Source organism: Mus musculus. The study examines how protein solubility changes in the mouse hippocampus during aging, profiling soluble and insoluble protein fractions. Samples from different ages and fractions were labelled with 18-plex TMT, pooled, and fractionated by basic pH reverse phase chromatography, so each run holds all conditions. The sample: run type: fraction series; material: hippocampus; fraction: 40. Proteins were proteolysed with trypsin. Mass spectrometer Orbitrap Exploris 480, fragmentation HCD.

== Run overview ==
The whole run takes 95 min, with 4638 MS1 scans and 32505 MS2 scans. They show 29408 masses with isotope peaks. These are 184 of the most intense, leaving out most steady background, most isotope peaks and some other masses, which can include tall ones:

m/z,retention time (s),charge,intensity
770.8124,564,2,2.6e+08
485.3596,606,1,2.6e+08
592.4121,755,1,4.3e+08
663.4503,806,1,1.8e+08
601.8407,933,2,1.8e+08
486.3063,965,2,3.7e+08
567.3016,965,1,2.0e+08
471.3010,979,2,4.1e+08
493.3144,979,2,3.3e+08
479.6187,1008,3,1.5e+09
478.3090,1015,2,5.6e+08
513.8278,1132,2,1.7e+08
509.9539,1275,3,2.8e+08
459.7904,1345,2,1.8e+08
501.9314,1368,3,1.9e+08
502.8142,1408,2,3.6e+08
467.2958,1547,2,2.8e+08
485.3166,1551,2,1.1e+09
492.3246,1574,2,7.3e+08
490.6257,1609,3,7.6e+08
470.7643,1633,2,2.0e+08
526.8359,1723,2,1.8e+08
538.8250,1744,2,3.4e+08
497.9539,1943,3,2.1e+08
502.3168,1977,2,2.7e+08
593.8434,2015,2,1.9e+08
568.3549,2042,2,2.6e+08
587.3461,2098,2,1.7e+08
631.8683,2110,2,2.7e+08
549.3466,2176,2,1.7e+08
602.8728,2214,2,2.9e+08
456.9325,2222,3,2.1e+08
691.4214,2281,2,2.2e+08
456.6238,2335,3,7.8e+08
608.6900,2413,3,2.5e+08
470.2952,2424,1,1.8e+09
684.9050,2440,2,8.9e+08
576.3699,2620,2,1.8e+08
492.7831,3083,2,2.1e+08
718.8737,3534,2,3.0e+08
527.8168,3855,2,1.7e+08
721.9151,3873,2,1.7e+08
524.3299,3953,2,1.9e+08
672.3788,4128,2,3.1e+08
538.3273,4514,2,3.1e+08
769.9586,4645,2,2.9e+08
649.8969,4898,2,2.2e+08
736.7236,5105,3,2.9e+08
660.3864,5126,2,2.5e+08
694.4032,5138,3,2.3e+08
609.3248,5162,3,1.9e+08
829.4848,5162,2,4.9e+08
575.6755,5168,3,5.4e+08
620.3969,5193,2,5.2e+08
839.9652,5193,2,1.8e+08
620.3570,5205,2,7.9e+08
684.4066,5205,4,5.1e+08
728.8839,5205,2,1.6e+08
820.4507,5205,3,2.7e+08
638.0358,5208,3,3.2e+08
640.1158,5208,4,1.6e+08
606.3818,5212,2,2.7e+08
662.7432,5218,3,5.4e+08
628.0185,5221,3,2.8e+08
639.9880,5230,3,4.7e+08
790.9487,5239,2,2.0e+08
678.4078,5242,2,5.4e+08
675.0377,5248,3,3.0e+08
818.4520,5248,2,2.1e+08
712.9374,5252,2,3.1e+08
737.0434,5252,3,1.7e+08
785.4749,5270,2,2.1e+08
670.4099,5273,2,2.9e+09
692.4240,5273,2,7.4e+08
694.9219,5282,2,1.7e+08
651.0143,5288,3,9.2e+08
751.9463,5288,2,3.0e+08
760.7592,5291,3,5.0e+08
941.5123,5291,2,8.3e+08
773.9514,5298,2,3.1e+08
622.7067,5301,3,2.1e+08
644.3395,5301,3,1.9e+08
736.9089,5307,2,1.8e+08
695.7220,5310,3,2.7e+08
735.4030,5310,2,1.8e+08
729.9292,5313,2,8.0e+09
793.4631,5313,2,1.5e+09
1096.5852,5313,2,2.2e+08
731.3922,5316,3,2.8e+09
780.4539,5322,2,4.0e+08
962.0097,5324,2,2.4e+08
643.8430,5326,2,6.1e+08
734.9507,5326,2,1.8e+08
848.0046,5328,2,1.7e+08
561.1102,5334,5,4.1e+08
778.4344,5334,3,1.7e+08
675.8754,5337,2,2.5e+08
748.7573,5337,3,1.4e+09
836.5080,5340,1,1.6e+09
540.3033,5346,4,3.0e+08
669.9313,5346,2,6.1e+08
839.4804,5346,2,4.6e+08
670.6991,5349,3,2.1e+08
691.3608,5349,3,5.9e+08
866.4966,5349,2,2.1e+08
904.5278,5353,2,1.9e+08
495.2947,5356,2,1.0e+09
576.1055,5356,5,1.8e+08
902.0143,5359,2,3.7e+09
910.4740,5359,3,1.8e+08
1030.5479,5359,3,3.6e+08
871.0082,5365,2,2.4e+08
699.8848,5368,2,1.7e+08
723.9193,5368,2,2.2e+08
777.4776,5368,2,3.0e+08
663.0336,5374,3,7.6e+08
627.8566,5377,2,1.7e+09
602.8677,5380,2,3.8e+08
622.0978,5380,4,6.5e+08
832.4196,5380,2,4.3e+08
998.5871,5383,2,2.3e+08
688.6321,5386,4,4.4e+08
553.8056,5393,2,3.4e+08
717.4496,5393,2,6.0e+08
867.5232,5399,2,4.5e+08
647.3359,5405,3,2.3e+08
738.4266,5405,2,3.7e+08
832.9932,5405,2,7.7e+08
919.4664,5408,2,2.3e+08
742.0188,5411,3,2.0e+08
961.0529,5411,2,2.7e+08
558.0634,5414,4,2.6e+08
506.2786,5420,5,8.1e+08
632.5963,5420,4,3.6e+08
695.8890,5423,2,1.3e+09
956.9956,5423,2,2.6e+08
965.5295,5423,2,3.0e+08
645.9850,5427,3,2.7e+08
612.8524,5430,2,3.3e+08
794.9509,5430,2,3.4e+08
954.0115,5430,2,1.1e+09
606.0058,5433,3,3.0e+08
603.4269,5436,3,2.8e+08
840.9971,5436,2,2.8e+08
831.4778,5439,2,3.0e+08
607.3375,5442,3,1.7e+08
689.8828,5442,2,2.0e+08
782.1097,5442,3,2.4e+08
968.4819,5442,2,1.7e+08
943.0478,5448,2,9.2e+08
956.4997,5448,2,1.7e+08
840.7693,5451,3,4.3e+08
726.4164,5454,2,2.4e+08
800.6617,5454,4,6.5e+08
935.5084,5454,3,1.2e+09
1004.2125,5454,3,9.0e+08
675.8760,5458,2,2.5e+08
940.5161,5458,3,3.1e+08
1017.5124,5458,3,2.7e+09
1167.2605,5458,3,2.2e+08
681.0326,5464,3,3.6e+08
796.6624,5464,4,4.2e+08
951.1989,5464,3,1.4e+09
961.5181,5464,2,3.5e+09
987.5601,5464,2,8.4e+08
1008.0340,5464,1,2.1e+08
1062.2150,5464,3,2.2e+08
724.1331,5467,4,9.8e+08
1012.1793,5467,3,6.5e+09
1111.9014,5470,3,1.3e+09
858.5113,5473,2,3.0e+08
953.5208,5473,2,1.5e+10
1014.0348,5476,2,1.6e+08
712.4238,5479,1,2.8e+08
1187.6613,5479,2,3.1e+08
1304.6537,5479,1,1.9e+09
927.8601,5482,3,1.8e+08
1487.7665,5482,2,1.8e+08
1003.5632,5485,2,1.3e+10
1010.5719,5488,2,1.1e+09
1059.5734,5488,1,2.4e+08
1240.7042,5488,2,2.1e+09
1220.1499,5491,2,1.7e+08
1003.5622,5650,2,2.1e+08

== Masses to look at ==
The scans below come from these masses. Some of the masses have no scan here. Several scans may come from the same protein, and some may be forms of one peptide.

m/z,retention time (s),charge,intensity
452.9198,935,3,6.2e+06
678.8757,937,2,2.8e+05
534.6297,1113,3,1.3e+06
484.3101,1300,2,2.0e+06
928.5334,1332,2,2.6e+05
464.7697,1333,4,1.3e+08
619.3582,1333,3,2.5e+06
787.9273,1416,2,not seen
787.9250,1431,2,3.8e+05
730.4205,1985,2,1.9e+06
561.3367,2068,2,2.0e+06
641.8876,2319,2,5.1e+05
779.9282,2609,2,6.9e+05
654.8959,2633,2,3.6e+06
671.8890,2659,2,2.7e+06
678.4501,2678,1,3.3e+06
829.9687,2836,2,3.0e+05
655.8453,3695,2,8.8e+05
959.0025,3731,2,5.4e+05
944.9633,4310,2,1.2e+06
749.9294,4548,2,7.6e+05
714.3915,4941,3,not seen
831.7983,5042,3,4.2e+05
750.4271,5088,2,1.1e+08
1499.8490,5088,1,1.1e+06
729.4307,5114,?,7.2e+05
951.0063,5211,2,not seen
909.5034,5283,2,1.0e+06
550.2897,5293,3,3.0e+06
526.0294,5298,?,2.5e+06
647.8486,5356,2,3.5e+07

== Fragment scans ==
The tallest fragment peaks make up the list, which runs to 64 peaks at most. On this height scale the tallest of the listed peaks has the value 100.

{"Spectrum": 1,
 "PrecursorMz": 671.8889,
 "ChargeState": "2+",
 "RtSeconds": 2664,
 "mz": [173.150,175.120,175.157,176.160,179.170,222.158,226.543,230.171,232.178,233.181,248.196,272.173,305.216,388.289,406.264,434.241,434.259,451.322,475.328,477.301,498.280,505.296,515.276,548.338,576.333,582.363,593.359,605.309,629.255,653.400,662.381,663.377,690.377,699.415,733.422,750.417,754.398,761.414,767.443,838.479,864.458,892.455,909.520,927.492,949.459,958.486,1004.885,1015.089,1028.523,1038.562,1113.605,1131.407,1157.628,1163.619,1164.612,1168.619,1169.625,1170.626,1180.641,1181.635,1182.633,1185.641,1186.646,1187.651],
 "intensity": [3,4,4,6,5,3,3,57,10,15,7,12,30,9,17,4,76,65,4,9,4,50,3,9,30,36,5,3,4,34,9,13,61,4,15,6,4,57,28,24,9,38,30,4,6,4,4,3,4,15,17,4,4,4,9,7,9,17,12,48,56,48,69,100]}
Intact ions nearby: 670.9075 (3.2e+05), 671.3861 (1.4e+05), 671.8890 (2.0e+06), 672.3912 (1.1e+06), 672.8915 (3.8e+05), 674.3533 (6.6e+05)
Peak assignments: {"y1 +K(tmtpro)": 451.322, "y2 +M": 582.363, "y3 +A": 653.400, "y4 +N": 767.443, "y5 +A": 838.479, "y6 +A": 909.520, "b1 +(tmtpro)-E": 434.259, "b2 +A": 505.296, "b3 +A": 576.333, "b4 +N": 690.377, "b5 +A": 761.414, "b6 +M": 892.455, "y4-NH3": 750.417, "a1": 406.264, "a2": 477.301, "a3": 548.338, "a4": 662.381, "a5": 733.422, "a6": 864.458, "precursor-NH3++": 663.377, "intact tag": 305.216}
Top candidate: (tmtpro)-EAANAMK(tmtpro)
Conf.: confident, 99%
Protein: Long-chain-fatty-acid--CoA ligase 4 (Acsl4, Q9QUJ7)

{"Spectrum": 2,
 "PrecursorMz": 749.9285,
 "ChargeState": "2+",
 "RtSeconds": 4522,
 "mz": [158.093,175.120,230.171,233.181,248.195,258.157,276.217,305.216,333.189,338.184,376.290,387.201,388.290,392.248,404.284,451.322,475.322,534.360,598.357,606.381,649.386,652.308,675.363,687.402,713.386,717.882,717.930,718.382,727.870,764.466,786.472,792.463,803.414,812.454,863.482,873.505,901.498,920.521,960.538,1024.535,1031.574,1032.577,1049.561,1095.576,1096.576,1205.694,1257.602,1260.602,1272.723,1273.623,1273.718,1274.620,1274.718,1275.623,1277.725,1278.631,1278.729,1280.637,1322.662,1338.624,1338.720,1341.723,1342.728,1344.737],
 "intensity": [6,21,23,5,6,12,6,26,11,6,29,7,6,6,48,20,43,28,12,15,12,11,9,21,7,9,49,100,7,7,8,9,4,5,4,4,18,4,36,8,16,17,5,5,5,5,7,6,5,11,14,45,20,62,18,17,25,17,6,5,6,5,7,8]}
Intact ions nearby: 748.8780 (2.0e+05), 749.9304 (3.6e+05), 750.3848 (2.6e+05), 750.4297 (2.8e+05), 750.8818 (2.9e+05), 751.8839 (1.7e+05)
Peak assignments: {"y1 +K(tmtpro)": 451.322, "y2 +M(ox)": 598.357, "y3 +D": 713.386, "y4 +V": 812.454, "y6 +PD": 1024.535, "y7 +A": 1095.576, "b1 +(tmtpro)-V": 404.284, "b2 +A": 475.322, "b4 +PD": 687.402, "b5 +V": 786.472, "b6 +D": 901.498, "y2-CH4SO": 534.360, "y3-CH4SO": 649.386, "y5-CH4SO": 863.482, "y6-CH4SO": 960.538, "y7-CH4SO": 1031.574, "a1": 376.290, "a6": 873.505, "precursor-CH4SO++": 717.930, "intact tag": 305.216, "y7-CH4SO 13C": 1032.577, "y7 13C": 1096.576}
Top candidate: (tmtpro)-VAPDVDM(ox)K(tmtpro)
Conf.: confident, 99%
Protein: Aminoacylase-1 (Acy1, Q99JW2)

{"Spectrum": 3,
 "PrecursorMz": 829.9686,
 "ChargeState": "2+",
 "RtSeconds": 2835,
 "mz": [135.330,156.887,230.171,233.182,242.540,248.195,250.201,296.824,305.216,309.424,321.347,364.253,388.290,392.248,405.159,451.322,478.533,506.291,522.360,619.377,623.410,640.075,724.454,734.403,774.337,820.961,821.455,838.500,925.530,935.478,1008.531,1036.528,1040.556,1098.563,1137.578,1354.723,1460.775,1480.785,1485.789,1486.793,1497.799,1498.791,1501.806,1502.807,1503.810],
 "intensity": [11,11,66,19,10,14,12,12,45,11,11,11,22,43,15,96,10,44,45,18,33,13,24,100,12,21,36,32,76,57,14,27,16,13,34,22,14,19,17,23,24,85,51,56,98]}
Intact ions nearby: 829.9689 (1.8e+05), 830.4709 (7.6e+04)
Peak assignments: {"y1 +K(tmtpro)": 451.322, "y2 +A": 522.360, "y3 +T": 623.410, "y4 +T": 724.454, "y5 +N": 838.500, "y6 +S": 925.530, "y7 +D": 1040.556, "b1 +(tmtpro)-S": 392.248, "b2 +N": 506.291, "b3 +L": 619.377, "b4 +D": 734.403, "b6 +SN": 935.478, "b7 +T": 1036.528, "b8 +T": 1137.578, "a1": 364.253, "a7": 1008.531, "precursor-H2O++": 820.961, "precursor-NH3++": 821.455, "intact tag": 305.216}
Top candidate: (tmtpro)-SNLDSNTTAK(tmtpro)
Conf.: confident, 99%
Protein: Transmembrane 217, retrotransposed (Tmem271rt, A0A1Y7VLQ2)

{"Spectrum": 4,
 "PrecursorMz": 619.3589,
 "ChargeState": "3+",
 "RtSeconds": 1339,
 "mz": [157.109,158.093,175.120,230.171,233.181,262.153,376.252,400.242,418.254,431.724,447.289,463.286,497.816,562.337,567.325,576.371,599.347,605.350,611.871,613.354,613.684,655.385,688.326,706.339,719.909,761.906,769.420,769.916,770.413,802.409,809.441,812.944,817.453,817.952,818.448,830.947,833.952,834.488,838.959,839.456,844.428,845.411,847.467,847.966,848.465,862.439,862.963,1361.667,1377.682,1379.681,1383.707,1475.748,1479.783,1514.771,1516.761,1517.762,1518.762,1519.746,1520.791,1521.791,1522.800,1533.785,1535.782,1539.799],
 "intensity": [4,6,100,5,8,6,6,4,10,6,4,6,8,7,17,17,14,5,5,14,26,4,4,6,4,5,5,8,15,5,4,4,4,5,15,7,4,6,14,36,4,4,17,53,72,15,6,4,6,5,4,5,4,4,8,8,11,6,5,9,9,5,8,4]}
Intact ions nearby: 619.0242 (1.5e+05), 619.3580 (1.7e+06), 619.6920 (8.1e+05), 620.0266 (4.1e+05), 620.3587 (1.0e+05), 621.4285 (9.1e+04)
Peak assignments: {"y1 +R": 175.120, "y3 +SR": 418.254, "y7": 862.439, "y7++": 431.724, "b1 +(tmtpro)-A": 376.252, "b2 +A": 447.289, "b4++ +K(tmtpro)D": 497.816, "b5++ +E": 562.337, "b6++ +V": 611.871, "b7++ +S": 655.385, "b8++ +E": 719.909, "y1-H2O": 157.109, "y1-NH3": 158.093, "y3-H2O": 400.242, "y7-H2O": 844.428, "y7-NH3": 845.411, "precursor-H2O+++": 613.354, "precursor-NH3+++": 613.684}
Top candidate: (tmtpro)-AAK(tmtpro)DEVSESRR
Conf.: confident, 99%
Protein: Neurofilament light polypeptide (Nefl, P08551)

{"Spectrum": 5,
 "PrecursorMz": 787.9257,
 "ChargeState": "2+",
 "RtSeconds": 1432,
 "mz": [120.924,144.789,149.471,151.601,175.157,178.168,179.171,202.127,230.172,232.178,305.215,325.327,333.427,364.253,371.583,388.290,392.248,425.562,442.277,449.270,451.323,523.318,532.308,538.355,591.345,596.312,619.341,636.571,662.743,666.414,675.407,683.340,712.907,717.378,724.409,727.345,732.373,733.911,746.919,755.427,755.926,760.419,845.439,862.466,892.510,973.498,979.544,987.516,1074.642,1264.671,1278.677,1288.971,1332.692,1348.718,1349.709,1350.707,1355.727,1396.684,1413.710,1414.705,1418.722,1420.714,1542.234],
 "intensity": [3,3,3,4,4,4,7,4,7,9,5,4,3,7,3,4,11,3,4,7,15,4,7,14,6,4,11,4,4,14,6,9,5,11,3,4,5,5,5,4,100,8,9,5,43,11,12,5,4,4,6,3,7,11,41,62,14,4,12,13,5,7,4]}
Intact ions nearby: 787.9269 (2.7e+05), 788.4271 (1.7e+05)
Peak assignments: {"y1 +K(tmtpro)": 451.323, "y2 +S": 538.355, "y3 +Q": 666.414, "y5 +PE": 892.510, "y6 +S": 979.544, "b1 +(tmtpro)-S": 392.248, "b2 +G": 449.270, "b3 +M(ox)": 596.312, "b4 +S": 683.340, "b3-CH4SO": 532.308, "b4-CH4SO": 619.341, "b6-CH4SO": 845.439, "b7-CH4SO": 973.498, "a1": 364.253, "precursor-CH4SO++": 755.926, "intact tag": 305.215}
Top candidate: (tmtpro)-SGM(ox)SPEQSK(tmtpro)
Conf.: confident, 99%
Protein: Serine/arginine repetitive matrix protein 2 (Srrm2, Q8BTI8)

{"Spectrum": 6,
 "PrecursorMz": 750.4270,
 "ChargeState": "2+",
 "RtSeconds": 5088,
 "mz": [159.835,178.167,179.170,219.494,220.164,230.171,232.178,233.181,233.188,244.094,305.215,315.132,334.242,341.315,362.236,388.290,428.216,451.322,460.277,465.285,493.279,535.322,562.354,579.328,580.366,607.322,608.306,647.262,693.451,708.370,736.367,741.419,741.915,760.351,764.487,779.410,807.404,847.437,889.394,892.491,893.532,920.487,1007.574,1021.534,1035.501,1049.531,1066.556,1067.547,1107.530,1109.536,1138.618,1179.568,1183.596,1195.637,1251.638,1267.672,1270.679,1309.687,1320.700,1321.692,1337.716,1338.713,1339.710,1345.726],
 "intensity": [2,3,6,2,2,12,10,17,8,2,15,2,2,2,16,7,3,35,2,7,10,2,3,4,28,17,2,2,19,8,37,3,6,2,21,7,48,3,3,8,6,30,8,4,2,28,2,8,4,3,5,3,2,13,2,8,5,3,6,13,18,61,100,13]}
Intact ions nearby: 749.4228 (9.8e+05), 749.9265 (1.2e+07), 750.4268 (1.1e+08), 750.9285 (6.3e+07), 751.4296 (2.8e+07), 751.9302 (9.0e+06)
Peak assignments: {"y1 +K(tmtpro)": 451.322, "y2 +E": 580.366, "y3 +L": 693.451, "y4 +A": 764.487, "y5 +E": 893.532, "y6 +N": 1007.574, "y7 +M": 1138.618, "b1 +(tmtpro)-G": 362.236, "b2 +M": 493.279, "b3 +N": 607.322, "b4 +E": 736.367, "b5 +A": 807.404, "b6 +L": 920.487, "b7 +E": 1049.531, "y2-H2O": 562.354, "a1": 334.242, "a2": 465.285, "a3": 579.328, "a4": 708.370, "a5": 779.410, "a6": 892.491, "a7": 1021.534, "precursor-H2O++": 741.419, "precursor-NH3++": 741.915, "int NE": 244.094, "int NEA": 315.132, "int NEAL": 428.216, "intact tag": 305.215}
Top candidate: (tmtpro)-GMNEALEK(tmtpro)
Conf.: confident, 99%
Protein: Neurofilament light polypeptide (Nefl, P08551)

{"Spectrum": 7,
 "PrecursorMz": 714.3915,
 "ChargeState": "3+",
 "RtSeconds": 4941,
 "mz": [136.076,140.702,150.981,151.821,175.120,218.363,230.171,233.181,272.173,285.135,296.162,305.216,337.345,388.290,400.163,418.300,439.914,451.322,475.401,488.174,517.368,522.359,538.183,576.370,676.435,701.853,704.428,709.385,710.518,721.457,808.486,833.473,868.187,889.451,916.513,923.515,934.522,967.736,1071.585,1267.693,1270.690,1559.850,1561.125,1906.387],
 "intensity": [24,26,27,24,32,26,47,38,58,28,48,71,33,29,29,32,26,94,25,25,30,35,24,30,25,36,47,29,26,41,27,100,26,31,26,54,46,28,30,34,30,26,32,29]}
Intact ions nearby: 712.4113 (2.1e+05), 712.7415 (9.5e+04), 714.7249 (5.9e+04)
Peak assignments: {"y1 +K(tmtpro)": 451.322, "y2 +A": 522.359, "y4 +AQ": 721.457, "y5 +S": 808.486, "y6 +D": 923.515, "b3 +(tmtpro)-ASL": 576.370, "b4 +Q": 704.428, "b5 +E": 833.473, "b6 +T": 934.522, "b7 +H": 1071.585, "b6-H2O": 916.513, "b10-H2O++": 701.853, "a4": 676.435, "int HFD": 400.163, "intact tag": 305.216}
Top candidate: (tmtpro)-ASLQETHFDSAQAK(tmtpro)
Conf.: confident, 99%
Protein: UBX domain-containing protein 7 (Ubxn7, Q6P5G6)

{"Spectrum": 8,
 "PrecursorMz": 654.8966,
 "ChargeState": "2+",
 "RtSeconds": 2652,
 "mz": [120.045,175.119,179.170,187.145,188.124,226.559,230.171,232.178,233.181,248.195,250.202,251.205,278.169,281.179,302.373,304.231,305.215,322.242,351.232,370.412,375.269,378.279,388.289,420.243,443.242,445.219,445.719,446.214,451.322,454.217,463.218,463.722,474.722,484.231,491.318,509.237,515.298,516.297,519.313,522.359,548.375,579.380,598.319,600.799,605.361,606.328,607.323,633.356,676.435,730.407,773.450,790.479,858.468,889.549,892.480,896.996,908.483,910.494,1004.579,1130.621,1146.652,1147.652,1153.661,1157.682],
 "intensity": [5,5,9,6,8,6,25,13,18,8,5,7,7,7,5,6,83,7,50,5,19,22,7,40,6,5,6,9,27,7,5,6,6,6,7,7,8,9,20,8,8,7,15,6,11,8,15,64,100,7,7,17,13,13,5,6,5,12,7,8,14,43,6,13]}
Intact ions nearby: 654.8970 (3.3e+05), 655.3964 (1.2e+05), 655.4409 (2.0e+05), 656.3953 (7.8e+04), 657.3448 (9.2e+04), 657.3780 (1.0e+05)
Peak assignments: {"y1 +K(tmtpro)": 451.322, "y2 +A": 522.359, "y3 +G": 579.380, "y4 +P": 676.435, "y5 +N": 790.479, "y6 +V": 889.549, "b1 +(tmtpro)-D": 420.243, "b2 +V": 519.313, "b3 +N": 633.356, "b4 +P": 730.407, "b6 +GA": 858.468, "y5-NH3": 773.450, "a2": 491.318, "a3": 605.361, "intact tag": 305.215}
Top candidate: (tmtpro)-DVNPGAK(tmtpro)
Conf.: confident, 99%
Protein: Serine/arginine repetitive matrix protein 2 (Srrm2, Q8BTI8)

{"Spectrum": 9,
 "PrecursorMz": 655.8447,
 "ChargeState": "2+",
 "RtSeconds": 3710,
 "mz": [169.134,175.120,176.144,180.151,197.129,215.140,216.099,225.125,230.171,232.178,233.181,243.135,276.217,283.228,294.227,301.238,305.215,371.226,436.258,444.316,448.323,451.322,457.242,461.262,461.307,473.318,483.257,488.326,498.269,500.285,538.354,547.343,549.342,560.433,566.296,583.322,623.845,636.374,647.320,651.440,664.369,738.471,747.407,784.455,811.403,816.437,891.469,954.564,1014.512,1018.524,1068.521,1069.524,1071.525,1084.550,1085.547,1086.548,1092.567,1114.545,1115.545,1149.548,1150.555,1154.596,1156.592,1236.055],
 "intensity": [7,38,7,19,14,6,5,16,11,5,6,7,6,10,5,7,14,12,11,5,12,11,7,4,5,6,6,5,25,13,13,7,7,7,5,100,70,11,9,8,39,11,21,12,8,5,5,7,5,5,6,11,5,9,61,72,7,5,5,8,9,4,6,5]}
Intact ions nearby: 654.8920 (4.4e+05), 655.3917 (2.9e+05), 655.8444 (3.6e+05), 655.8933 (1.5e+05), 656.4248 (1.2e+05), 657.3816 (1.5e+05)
Peak assignments: {"y1 +R": 175.120, "y4 +PVE": 500.285, "y5 +M(ox)": 647.320, "b1 +(tmtpro)-M": 436.258, "b2 +I": 549.342, "b3 +D": 664.369, "b4 +M(ox)": 811.403, "y4-NH3": 483.257, "y5-CH4SO": 583.322, "b4-CH4SO": 747.407, "a3": 636.374, "precursor-CH4SO++": 623.845, "intact tag": 305.215}
Top candidate: (tmtpro)-MIDM(ox)PVER
Conf.: confident, 98%
Protein: RNA-binding protein with serine-rich domain 1 (Rnps1, Q99M28)

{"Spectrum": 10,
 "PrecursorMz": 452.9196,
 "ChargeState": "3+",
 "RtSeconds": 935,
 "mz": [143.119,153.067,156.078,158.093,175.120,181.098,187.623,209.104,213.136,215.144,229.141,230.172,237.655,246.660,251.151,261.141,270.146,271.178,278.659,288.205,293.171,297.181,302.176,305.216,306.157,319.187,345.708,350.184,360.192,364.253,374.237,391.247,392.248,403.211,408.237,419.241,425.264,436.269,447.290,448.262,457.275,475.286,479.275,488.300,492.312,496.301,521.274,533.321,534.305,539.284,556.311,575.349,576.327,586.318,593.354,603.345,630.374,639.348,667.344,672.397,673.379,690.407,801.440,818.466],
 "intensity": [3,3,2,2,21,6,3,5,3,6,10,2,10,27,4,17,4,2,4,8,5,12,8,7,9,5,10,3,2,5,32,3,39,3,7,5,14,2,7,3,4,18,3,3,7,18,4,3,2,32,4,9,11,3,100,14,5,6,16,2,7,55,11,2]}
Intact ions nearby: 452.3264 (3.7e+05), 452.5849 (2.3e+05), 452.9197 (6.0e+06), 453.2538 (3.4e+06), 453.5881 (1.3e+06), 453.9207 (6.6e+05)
Peak assignments: {"y1 +R": 175.120, "y2 +L": 288.205, "y3 +H": 425.264, "y3++": 213.136, "y4 +A": 496.301, "y5 +P": 593.354, "y5++": 297.181, "y6 +P": 690.407, "y6++": 345.708, "y7 +Q": 818.466, "b1 +(tmtpro)-S": 392.248, "b2 +M(ox)": 539.284, "b3 +Q": 667.344, "y1-NH3": 158.093, "y2-NH3": 271.178, "y3-NH3": 408.237, "y4-NH3": 479.275, "y5-NH3": 576.327, "y6-NH3": 673.379, "y7-NH3": 801.440, "b2-CH4SO": 475.286, "b2-H2O": 521.274, "b3-CH4SO": 603.345, "a1": 364.253, "a3": 639.348, "int AH": 209.104, "int HL": 251.151, "int PAH": 306.157, "int PPAH": 403.211, "int PAHL": 419.241, "intact tag": 305.216}
Top candidate: (tmtpro)-SM(ox)QPPAHLR
Conf.: confident, 99%
Protein: LIM zinc-binding domain-containing Nebulette (Nebl, Q9DC07)

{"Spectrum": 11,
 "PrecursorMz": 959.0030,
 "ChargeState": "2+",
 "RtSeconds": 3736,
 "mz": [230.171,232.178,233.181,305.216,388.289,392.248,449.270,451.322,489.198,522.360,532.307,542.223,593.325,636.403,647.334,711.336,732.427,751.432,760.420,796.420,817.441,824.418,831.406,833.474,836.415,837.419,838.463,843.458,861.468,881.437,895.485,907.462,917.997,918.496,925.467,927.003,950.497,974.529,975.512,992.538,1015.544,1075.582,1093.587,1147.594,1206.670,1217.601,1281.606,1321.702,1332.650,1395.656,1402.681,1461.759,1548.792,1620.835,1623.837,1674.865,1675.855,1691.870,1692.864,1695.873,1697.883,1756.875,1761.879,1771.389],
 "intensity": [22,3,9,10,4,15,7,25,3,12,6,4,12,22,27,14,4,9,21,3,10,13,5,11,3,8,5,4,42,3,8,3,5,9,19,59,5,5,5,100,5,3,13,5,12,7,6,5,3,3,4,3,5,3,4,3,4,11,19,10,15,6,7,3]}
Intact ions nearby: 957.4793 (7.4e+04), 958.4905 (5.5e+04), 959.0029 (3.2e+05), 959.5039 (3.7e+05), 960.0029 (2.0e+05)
Peak assignments: {"y1 +K(tmtpro)": 451.322, "y2 +A": 522.360, "y3 +N": 636.403, "y4 +D": 751.432, "y5 +S": 838.463, "y6 +G": 895.485, "y7 +P": 992.538, "y8 +T": 1093.587, "y9 +L": 1206.670, "y10 +D": 1321.702, "b1 +(tmtpro)-S": 392.248, "b2 +G": 449.270, "b4 +M(ox)D": 711.336, "b5 +L": 824.418, "b6 +T": 925.467, "b10": 1281.606, "b11 +N": 1395.656, "y7-H2O": 974.529, "y7-NH3": 975.512, "y8-H2O": 1075.582, "y12-CH4SO": 1461.759, "b3-CH4SO": 532.307, "b4-CH4SO": 647.334, "b5-CH4SO": 760.420, "b6-CH4SO": 861.468, "b6-H2O": 907.462, "b8-CH4SO": 1015.544, "b10-CH4SO": 1217.601, "b12-CH4SO": 1402.681, "a5": 796.420, "precursor-CH4SO++": 927.003, "precursor-NH3++": 950.497, "int PGSDNA": 542.223, "intact tag": 305.216}
Top candidate: (tmtpro)-SGM(ox)DLTPGSDNAK(tmtpro)
Conf.: confident, 99%
Protein: Astrotactin-1 (Astn1, Q61137)

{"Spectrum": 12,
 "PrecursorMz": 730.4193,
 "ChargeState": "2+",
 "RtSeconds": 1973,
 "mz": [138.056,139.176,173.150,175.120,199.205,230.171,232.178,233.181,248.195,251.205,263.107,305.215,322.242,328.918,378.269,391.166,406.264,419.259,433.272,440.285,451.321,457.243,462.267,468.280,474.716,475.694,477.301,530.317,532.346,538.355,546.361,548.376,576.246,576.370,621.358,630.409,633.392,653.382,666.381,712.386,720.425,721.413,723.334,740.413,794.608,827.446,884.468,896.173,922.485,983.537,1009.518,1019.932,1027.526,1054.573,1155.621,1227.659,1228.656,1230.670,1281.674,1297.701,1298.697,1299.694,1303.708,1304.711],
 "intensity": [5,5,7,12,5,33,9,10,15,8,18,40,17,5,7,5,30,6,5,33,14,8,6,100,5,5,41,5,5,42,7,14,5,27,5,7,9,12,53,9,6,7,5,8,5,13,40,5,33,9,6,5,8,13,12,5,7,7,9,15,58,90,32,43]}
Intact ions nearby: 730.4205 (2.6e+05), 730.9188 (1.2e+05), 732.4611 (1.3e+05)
Peak assignments: {"y1 +K(tmtpro)": 451.321, "y2 +S": 538.355, "y3 +D": 653.382, "y4 +S": 740.413, "y5 +S": 827.446, "y6 +G": 884.468, "y7 +V": 983.537, "y8 +A": 1054.573, "b1 +(tmtpro)-T": 406.264, "b2 +A": 477.301, "b3 +V": 576.370, "b4 +G": 633.392, "b5 +S": 720.425, "b7 +SD": 922.485, "b8 +S": 1009.518, "a1": 378.269, "a3": 548.376, "precursor-H2O++": 721.413, "intact tag": 305.215}
Top candidate: (tmtpro)-TAVGSSDSK(tmtpro)
Conf.: confident, 99%
Protein: Rho guanine nucleotide exchange factor 11 (Arhgef11, Q68FM7)

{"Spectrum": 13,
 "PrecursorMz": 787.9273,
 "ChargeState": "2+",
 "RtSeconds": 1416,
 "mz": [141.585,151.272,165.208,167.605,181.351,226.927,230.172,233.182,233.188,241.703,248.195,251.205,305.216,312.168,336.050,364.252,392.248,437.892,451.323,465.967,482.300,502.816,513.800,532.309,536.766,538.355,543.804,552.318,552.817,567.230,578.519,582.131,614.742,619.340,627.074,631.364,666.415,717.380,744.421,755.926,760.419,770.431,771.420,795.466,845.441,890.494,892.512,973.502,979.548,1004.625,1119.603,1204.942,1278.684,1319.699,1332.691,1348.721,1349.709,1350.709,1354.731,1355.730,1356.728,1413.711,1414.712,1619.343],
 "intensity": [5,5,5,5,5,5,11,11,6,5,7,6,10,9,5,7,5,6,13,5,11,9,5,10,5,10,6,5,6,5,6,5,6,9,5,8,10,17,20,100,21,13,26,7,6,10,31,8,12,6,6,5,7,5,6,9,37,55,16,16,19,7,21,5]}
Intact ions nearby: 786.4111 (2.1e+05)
The same precursor as scan 5 and at about the same time. Recurring here: scan 5's b1, y1, y2, y3, y5 and y6.
Peak assignments: {"y1 +K(tmtpro)": 451.323, "y2 +S": 538.355, "y3 +Q": 666.415, "y5 +PE": 892.512, "y6 +S": 979.548, "b1 +(tmtpro)-S": 392.248, "y8-CH4SO": 1119.603, "b3-CH4SO": 532.309, "b4-CH4SO": 619.340, "b6-CH4SO": 845.441, "b7-CH4SO": 973.502, "a1": 364.252, "precursor-CH4SO++": 755.926, "intact tag": 305.216}
Top candidate: (tmtpro)-SGM(ox)SPEQSK(tmtpro)
Conf.: fairly confident, 90%
Protein: Serine/arginine repetitive matrix protein 2 (Srrm2, Q8BTI8)

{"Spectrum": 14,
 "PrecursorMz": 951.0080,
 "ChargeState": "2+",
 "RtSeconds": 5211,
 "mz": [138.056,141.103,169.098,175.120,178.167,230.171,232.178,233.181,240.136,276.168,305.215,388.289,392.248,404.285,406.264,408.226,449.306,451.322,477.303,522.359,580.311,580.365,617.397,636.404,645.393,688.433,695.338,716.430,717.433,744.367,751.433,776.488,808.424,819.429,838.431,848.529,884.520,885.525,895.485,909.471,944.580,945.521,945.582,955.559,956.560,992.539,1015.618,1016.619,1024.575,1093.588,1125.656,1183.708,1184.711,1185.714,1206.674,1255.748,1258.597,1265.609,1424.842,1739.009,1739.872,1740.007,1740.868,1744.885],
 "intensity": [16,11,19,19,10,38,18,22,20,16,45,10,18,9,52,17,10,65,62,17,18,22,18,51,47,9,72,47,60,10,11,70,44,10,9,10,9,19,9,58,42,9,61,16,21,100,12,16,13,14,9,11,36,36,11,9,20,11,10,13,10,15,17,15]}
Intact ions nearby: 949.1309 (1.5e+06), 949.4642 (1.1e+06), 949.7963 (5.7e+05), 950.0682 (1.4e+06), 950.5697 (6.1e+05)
Against scan 11, the neutral mass is about 15.99 Da lighter. Recurring here: that scan's y1, y2, y3, y4, y6, y7, y8 and y9. Shifted by that mass: that scan's b4 to 695.338, b5 to 808.424, b6 to 909.471, b10 to 1265.609.
Peak assignments: {"y1 +K(tmtpro)": 451.322, "y2 +A": 522.359, "y3 +N": 636.404, "y4 +D": 751.433, "y6 +GS": 895.485, "y7 +P": 992.539, "y8 +T": 1093.588, "y9 +L": 1206.674, "b1 +(tmtpro)-S": 392.248, "b3 +GM": 580.311, "b4 +D": 695.338, "b5 +L": 808.424, "b6 +T": 909.471, "b10": 1265.609, "intact tag": 305.215}
Top candidate: (tmtpro)-SGMDLTPGSDNAK(tmtpro)
Conf.: confident, 99%
Protein: Astrotactin-1 (Astn1, Q61137)

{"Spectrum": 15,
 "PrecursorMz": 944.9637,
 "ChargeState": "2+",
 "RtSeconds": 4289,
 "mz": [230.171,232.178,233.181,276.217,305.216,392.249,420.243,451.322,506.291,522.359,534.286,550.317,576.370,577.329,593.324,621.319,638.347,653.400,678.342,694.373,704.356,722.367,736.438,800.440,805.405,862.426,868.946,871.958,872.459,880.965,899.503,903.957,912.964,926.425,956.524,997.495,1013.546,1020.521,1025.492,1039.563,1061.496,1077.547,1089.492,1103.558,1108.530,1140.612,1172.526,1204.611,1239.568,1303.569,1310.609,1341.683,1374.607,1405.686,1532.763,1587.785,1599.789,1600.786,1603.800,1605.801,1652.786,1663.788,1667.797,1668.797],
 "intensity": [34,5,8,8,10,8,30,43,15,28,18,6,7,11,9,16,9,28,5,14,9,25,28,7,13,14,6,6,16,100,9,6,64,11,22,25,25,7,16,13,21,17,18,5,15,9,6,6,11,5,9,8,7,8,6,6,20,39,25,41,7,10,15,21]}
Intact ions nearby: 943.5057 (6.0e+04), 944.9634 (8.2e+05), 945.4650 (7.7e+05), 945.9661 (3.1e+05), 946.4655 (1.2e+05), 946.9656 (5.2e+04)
Peak assignments: {"y1 +K(tmtpro)": 451.322, "y2 +A": 522.359, "y3 +M": 653.400, "y4 +M(ox)": 800.440, "y6 +GY": 1020.521, "b1 +(tmtpro)-D": 420.243, "b2 +N": 534.286, "b3 +S": 621.319, "b4 +T": 722.367, "b6 +M(ox)G": 926.425, "b7 +Y": 1089.492, "y4-CH4SO": 736.438, "y5-CH4SO": 899.503, "y6-CH4SO": 956.524, "y7-CH4SO": 1103.558, "y8-CH4SO": 1204.611, "y10-CH4SO": 1405.686, "b4-H2O": 704.356, "b5-CH4SO": 805.405, "b6-CH4SO": 862.426, "b7-CH4SO": 1025.492, "b8-CH4SO": 1172.526, "b9-CH4SO": 1303.569, "b10-CH4SO": 1374.607, "a1": 392.249, "a2": 506.291, "a3": 593.324, "a4": 694.373, "a7": 1061.496, "precursor-CH4SO++": 912.964, "intact tag": 305.216}
Top candidate: (tmtpro)-DNSTM(ox)GYM(ox)MAK(tmtpro)
Conf.: confident, 98%
Protein: Heat shock protein HSP 90-beta (Hsp90ab1, P11499)

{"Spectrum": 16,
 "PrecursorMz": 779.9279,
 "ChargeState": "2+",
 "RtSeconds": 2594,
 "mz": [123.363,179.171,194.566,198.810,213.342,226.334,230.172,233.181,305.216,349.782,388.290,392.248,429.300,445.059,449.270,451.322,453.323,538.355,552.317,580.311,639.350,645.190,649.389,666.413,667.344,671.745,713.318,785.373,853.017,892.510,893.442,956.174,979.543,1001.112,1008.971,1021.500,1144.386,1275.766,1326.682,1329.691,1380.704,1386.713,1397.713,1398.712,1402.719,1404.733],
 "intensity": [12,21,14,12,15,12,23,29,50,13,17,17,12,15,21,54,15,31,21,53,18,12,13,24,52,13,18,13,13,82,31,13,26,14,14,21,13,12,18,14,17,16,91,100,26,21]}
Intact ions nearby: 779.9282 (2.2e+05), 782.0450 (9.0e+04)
Against scan 5, this peptide measures about 16.00 Da lighter. Shared peaks include that scan's b1, b2, y1, y2, y3, y5 and y6. Shifted by that mass: that scan's b3 to 580.311, b4 to 667.344.
Peak assignments: {"y1 +K(tmtpro)": 451.322, "y2 +S": 538.355, "y3 +Q": 666.413, "y5 +PE": 892.510, "y6 +S": 979.543, "b1 +(tmtpro)-S": 392.248, "b2 +G": 449.270, "b3 +M": 580.311, "b4 +S": 667.344, "b6 +PE": 893.442, "b7 +Q": 1021.500, "y3-NH3": 649.389, "a3": 552.317, "a4": 639.350, "intact tag": 305.216}
Top candidate: (tmtpro)-SGMSPEQSK(tmtpro)
Conf.: confident, 99%
Protein: Serine/arginine repetitive matrix protein 2 (Srrm2, Q8BTI8)

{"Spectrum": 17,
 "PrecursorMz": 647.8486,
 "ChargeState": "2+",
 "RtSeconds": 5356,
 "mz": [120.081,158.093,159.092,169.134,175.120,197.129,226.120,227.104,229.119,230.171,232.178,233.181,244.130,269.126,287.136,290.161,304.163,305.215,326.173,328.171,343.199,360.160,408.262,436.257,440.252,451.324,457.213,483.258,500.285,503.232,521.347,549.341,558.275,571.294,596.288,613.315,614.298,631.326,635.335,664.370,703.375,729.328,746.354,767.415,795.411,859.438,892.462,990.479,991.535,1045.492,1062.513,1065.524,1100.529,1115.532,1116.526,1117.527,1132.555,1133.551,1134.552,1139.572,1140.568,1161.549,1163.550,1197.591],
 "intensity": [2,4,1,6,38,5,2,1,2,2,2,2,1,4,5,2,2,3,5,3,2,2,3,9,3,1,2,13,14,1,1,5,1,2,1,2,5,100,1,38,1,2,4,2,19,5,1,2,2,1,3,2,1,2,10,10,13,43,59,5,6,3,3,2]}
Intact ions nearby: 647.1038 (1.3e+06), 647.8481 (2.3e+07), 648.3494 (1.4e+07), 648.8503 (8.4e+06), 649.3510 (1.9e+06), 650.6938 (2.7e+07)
Compared with scan 9, the neutral mass is about 15.99 Da lighter. Recurring here: scan 9's b1, b2, b3, y1 and y4. Shifted by that mass: scan 9's b4 to 795.411, y5 to 631.326.
Peak assignments: {"y1 +R": 175.120, "y2 +E": 304.163, "y4 +PV": 500.285, "y5 +M": 631.326, "y6 +D": 746.354, "y7 +I": 859.438, "b1 +(tmtpro)-M": 436.257, "b2 +I": 549.341, "b3 +D": 664.370, "b4 +M": 795.411, "b5 +P": 892.462, "b6 +V": 991.535, "y1-NH3": 158.093, "y2-NH3": 287.136, "y4-NH3": 483.258, "y5-H2O": 613.315, "y5-NH3": 614.298, "y6-NH3": 729.328, "a1": 408.262, "a2": 521.347, "a4": 767.415, "int PV-CO": 169.134, "int PV": 197.129, "int ID": 229.119, "int PVE": 326.173, "int MPV": 328.171, "int IDM": 360.160, "int IDMP": 457.213, "intact tag": 305.215}
Top candidate: (tmtpro)-MIDMPVER
Conf.: confident, 99%
Protein: RNA-binding protein with serine-rich domain 1 (Rnps1, Q99M28)

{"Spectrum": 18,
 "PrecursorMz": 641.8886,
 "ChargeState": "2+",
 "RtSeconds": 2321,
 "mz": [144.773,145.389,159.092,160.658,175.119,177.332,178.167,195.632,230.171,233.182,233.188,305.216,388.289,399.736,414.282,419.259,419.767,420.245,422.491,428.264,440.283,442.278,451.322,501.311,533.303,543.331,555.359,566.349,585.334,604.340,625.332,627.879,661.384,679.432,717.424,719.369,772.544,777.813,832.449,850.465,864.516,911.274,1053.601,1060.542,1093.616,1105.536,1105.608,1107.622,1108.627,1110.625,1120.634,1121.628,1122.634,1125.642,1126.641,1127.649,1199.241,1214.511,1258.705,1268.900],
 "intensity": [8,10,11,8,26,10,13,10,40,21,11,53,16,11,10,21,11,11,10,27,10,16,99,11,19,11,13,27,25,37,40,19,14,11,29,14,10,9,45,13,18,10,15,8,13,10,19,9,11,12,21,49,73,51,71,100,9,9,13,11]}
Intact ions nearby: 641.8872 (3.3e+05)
Peak assignments: {"y1 +K(tmtpro)": 451.322, "y2 +D": 566.349, "y3 +I": 679.432, "y6 +GGA": 864.516, "b1 +(tmtpro)-N": 419.259, "b3 +GG": 533.303, "b4 +A": 604.340, "b5 +I": 717.424, "b6 +D": 832.449, "intact tag": 305.216}
Top candidate: (tmtpro)-NGGAIDK(tmtpro)
Conf.: fairly confident, 95%
Protein: UBX domain-containing protein 7 (Ubxn7, Q6P5G6)

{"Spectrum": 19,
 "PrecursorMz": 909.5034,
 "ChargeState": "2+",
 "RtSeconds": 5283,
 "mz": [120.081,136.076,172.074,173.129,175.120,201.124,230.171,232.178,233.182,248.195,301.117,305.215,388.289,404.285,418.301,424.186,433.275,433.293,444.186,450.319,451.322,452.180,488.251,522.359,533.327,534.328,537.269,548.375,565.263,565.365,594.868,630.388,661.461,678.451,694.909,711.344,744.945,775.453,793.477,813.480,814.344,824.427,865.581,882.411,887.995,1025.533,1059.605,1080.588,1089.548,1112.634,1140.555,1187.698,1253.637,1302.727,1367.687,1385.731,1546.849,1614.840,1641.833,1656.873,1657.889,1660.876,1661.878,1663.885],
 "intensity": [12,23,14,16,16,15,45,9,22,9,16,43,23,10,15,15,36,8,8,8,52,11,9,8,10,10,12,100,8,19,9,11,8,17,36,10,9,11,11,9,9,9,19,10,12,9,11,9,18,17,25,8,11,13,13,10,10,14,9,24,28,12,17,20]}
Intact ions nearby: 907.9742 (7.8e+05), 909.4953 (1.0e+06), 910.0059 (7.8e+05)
Peak assignments: {"y1 +K(tmtpro)": 451.322, "y2 +N": 565.365, "y3 +I": 678.451, "y4 +D": 793.477, "y7 +TAD": 1080.588, "y10 +TGF": 1385.731, "b1 +(tmtpro)-Q": 433.275, "b2 +T": 534.328, "b7": 1025.533, "b8 +D": 1140.555, "b9 +I": 1253.637, "b10 +N": 1367.687, "F immonium": 120.081, "intact tag": 305.215}
Top candidate: (tmtpro)-QTGFTADDINK(tmtpro)
Conf.: confident, 99%
Protein: Heat shock 70 kDa protein 14 (Hspa14, Q99M31)

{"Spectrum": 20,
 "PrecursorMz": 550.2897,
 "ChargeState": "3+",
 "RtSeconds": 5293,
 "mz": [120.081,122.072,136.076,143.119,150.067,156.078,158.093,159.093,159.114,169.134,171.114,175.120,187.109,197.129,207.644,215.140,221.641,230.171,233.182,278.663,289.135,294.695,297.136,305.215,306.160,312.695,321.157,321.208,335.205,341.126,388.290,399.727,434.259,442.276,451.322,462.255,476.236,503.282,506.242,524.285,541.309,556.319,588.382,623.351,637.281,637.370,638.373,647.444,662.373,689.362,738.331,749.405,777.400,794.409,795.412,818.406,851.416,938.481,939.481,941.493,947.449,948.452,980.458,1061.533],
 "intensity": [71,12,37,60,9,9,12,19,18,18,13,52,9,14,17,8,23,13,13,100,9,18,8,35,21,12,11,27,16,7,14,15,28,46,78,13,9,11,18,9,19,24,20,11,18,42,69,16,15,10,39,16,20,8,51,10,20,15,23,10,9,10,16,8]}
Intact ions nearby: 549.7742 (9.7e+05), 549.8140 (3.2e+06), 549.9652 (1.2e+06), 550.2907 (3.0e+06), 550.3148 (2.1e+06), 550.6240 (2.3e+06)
Peak assignments: {"y1 +R": 175.120, "y2 +M": 306.160, "y4 +AE": 506.242, "y5 +M": 637.281, "y6 +T": 738.331, "y7 +L": 851.416, "y8 +E": 980.458, "b1 +(tmtpro)-H": 442.276, "b1++": 221.641, "b2 +N": 556.319, "b2++": 278.663, "b3++ +L": 335.205, "b4++ +E": 399.727, "y1-NH3": 158.093, "y2-NH3": 289.135, "intact tag": 305.215}
Top candidate: (tmtpro)-HNLELTMAEMR
Conf.: confident, 99%
Protein: Protein kinase C binding protein 1 (Zmynd8, Q80Y82)

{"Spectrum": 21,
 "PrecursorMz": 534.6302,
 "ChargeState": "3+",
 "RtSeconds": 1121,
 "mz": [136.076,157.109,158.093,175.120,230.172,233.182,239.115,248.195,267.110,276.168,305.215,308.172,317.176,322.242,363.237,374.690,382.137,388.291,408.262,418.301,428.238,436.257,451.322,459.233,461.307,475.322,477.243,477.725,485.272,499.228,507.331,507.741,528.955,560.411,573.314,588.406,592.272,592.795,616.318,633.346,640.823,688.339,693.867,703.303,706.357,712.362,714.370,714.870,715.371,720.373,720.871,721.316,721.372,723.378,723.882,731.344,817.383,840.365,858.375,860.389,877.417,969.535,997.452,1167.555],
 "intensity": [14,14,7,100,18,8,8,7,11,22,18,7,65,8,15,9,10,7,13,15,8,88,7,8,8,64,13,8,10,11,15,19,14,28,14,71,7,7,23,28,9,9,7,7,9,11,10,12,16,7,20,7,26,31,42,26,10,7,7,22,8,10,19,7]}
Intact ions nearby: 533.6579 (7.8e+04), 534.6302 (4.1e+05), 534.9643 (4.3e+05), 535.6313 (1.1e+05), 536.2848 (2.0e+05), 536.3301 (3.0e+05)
Peak assignments: {"y1 +R": 175.120, "y5": 633.346, "y5++": 317.176, "y6++ +D": 374.690, "y7 +E": 877.417, "y8++ +H": 507.741, "y10++ +GI": 592.795, "b1 +(tmtpro)-L": 418.301, "b2 +G": 475.322, "b3 +I": 588.406, "b4++ +H": 363.237, "b6 +ED": 969.535, "b6++": 485.272, "y1-H2O": 157.109, "y1-NH3": 158.093, "y3-NH3": 428.238, "y5-NH3": 616.318, "y5-H2O++": 308.172, "y6-NH3": 731.344, "y7-NH3": 860.389, "y8-NH3": 997.452, "y8-NH3++": 499.228, "y10-NH3": 1167.555, "a3": 560.411, "precursor-NH3+++": 528.955, "int HE-CO": 239.115, "int HE": 267.110, "int HED": 382.137, "int STNR": 459.233, "intact tag": 305.215}
Top candidate: (tmtpro)-LGIHEDSTNRR
Conf.: confident, 99%
Protein: Heat shock protein HSP 90-beta (Hsp90ab1, P11499)

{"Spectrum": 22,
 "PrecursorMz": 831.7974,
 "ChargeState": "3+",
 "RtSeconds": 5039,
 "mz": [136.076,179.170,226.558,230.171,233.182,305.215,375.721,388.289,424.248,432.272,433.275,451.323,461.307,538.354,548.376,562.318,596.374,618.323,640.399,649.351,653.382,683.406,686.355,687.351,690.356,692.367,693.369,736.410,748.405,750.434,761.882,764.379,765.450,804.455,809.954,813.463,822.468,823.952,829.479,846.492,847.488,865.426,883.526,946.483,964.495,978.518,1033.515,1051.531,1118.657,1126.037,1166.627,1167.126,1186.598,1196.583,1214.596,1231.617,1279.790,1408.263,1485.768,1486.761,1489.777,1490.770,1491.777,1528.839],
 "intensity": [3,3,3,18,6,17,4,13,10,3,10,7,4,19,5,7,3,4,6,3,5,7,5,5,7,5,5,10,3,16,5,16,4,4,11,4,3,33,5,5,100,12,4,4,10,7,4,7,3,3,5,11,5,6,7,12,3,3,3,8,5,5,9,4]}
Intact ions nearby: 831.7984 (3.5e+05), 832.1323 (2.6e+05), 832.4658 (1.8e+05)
Peak assignments: {"y1 +K(tmtpro)": 451.323, "y2 +S": 538.354, "y3 +D": 653.382, "y4 +P": 750.434, "y4++": 375.721, "y5 +P": 847.488, "y5++": 424.248, "y6 +K(tmtpro)": 1279.790, "y6++": 640.399, "y8++ +SY": 765.450, "b1 +(tmtpro)-Q": 433.275, "b2 +E": 562.318, "b3 +S": 649.351, "b4 +D": 764.379, "b5 +T": 865.426, "b6 +V": 964.495, "b7 +S": 1051.531, "b8 +Y": 1214.596, "b9++ +K(tmtpro)": 823.952, "b12++ +PPD": 978.518, "y5-H2O": 829.479, "b6-H2O": 946.483, "b7-H2O": 1033.515, "b8-H2O": 1196.583, "a8": 1186.598, "int YK(tmtpro)": 596.374, "int SYK(tmtpro)": 683.406, "Y immonium": 136.076, "intact tag": 305.215}
Top candidate: (tmtpro)-QESDTVSYK(tmtpro)PPDSK(tmtpro)
Conf.: confident, 99%
Protein: Testis-expressed protein 2 (Tex2, Q6ZPJ0)

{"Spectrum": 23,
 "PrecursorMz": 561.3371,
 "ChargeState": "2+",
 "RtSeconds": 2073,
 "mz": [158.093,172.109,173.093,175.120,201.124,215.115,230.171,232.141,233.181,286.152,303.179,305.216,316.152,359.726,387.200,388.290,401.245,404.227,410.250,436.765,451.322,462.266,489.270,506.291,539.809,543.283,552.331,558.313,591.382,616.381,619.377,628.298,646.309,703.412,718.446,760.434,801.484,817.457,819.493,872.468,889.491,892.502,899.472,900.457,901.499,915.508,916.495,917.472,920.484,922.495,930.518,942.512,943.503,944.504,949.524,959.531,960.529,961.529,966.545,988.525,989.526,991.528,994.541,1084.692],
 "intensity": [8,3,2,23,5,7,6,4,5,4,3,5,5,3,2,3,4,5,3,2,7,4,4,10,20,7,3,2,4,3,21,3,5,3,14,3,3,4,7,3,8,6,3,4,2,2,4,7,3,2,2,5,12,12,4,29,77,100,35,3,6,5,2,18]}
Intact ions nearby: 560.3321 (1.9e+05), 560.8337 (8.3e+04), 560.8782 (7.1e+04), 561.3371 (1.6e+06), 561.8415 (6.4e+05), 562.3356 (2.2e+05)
Peak assignments: {"y1 +R": 175.120, "y2 +G": 232.141, "y3 +A": 303.179, "y4 +T": 404.227, "y6 +LV": 616.381, "y7 +S": 703.412, "y8 +G": 760.434, "b3 +(tmtpro)-GGS": 506.291, "b4 +L": 619.377, "b5 +V": 718.446, "b6 +T": 819.493, "y1-NH3": 158.093, "y2-NH3": 215.115, "y3-NH3": 286.152, "y4-NH3": 387.200, "b2-H2O": 401.245, "b6-H2O": 801.484, "a4": 591.382, "precursor-H2O++": 552.331, "intact tag": 305.216}
Top candidate: (tmtpro)-GGSLVTAGR
Conf.: confident, 99%
Protein: Protocadherin gamma A11 (Pcdhga11, Q91XY8)

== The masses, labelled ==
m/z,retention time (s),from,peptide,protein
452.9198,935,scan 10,(tmtpro)-SM(ox)QPPAHLR,Nebl
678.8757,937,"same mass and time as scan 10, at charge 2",(tmtpro)-SM(ox)QPPAHLR,Nebl
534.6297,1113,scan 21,(tmtpro)-LGIHEDSTNRR,Hsp90ab1
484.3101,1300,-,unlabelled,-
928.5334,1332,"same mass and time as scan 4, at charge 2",(tmtpro)-AAK(tmtpro)DEVSESRR,Nefl
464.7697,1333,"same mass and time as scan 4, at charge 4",(tmtpro)-AAK(tmtpro)DEVSESRR,Nefl
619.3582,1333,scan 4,(tmtpro)-AAK(tmtpro)DEVSESRR,Nefl
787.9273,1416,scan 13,(tmtpro)-SGM(ox)SPEQSK(tmtpro),Srrm2
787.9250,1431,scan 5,(tmtpro)-SGM(ox)SPEQSK(tmtpro),Srrm2
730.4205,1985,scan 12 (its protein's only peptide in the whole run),(tmtpro)-TAVGSSDSK(tmtpro),Arhgef11 (rests on one peptide)
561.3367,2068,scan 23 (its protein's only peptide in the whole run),(tmtpro)-GGSLVTAGR,Pcdhga11 (rests on one peptide)
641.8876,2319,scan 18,(tmtpro)-NGGAIDK(tmtpro),Ubxn7
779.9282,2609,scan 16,(tmtpro)-SGMSPEQSK(tmtpro),Srrm2
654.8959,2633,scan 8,(tmtpro)-DVNPGAK(tmtpro),Srrm2
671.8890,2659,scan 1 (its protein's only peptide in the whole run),(tmtpro)-EAANAMK(tmtpro),Acsl4 (rests on one peptide)
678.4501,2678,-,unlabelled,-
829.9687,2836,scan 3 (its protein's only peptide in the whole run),(tmtpro)-SNLDSNTTAK(tmtpro),Tmem271rt (rests on one peptide)
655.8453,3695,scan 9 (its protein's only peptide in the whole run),(tmtpro)-MIDM(ox)PVER,Rnps1 (rests on one peptide)
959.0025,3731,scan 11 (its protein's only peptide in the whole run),(tmtpro)-SGM(ox)DLTPGSDNAK(tmtpro),Astn1 (rests on one peptide)
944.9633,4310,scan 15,(tmtpro)-DNSTM(ox)GYM(ox)MAK(tmtpro),Hsp90ab1
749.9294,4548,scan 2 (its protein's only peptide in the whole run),(tmtpro)-VAPDVDM(ox)K(tmtpro),Acy1 (rests on one peptide)
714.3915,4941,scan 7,(tmtpro)-ASLQETHFDSAQAK(tmtpro),Ubxn7
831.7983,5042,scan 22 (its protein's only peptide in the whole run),(tmtpro)-QESDTVSYK(tmtpro)PPDSK(tmtpro),Tex2 (rests on one peptide)
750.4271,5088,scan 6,(tmtpro)-GMNEALEK(tmtpro),Nefl
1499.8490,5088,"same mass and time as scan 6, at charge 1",(tmtpro)-GMNEALEK(tmtpro),Nefl
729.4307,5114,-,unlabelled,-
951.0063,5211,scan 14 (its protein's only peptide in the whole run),(tmtpro)-SGMDLTPGSDNAK(tmtpro),Astn1 (rests on one peptide)
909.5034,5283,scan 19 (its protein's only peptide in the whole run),(tmtpro)-QTGFTADDINK(tmtpro),Hspa14 (rests on one peptide)
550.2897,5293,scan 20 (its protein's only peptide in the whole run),(tmtpro)-HNLELTMAEMR,Zmynd8 (rests on one peptide)
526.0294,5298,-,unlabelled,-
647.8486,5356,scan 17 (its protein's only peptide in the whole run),(tmtpro)-MIDMPVER,Rnps1 (rests on one peptide)

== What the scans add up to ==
- Scans 4 and 6: 2 peptides of Neurofilament light polypeptide (Nefl, P08551). These scans cover residues 301-311 and 325-332 of its 543 residues.
- Scans 5, 8, 13 and 16: 2 peptides of Serine/arginine repetitive matrix protein 2 (Srrm2, Q8BTI8). These scans cover residues 102-108 and 1094-1102 of its 2703 residues.
- Scans 7 and 18: 2 peptides of UBX domain-containing protein 7 (Ubxn7, Q6P5G6). These scans cover residues 105-111 and 274-287 of its 467 residues.
- Scans 15 and 21: 2 peptides of Heat shock protein HSP 90-beta (Hsp90ab1, P11499). These scans cover residues 439-449 and 613-623 of its 724 residues.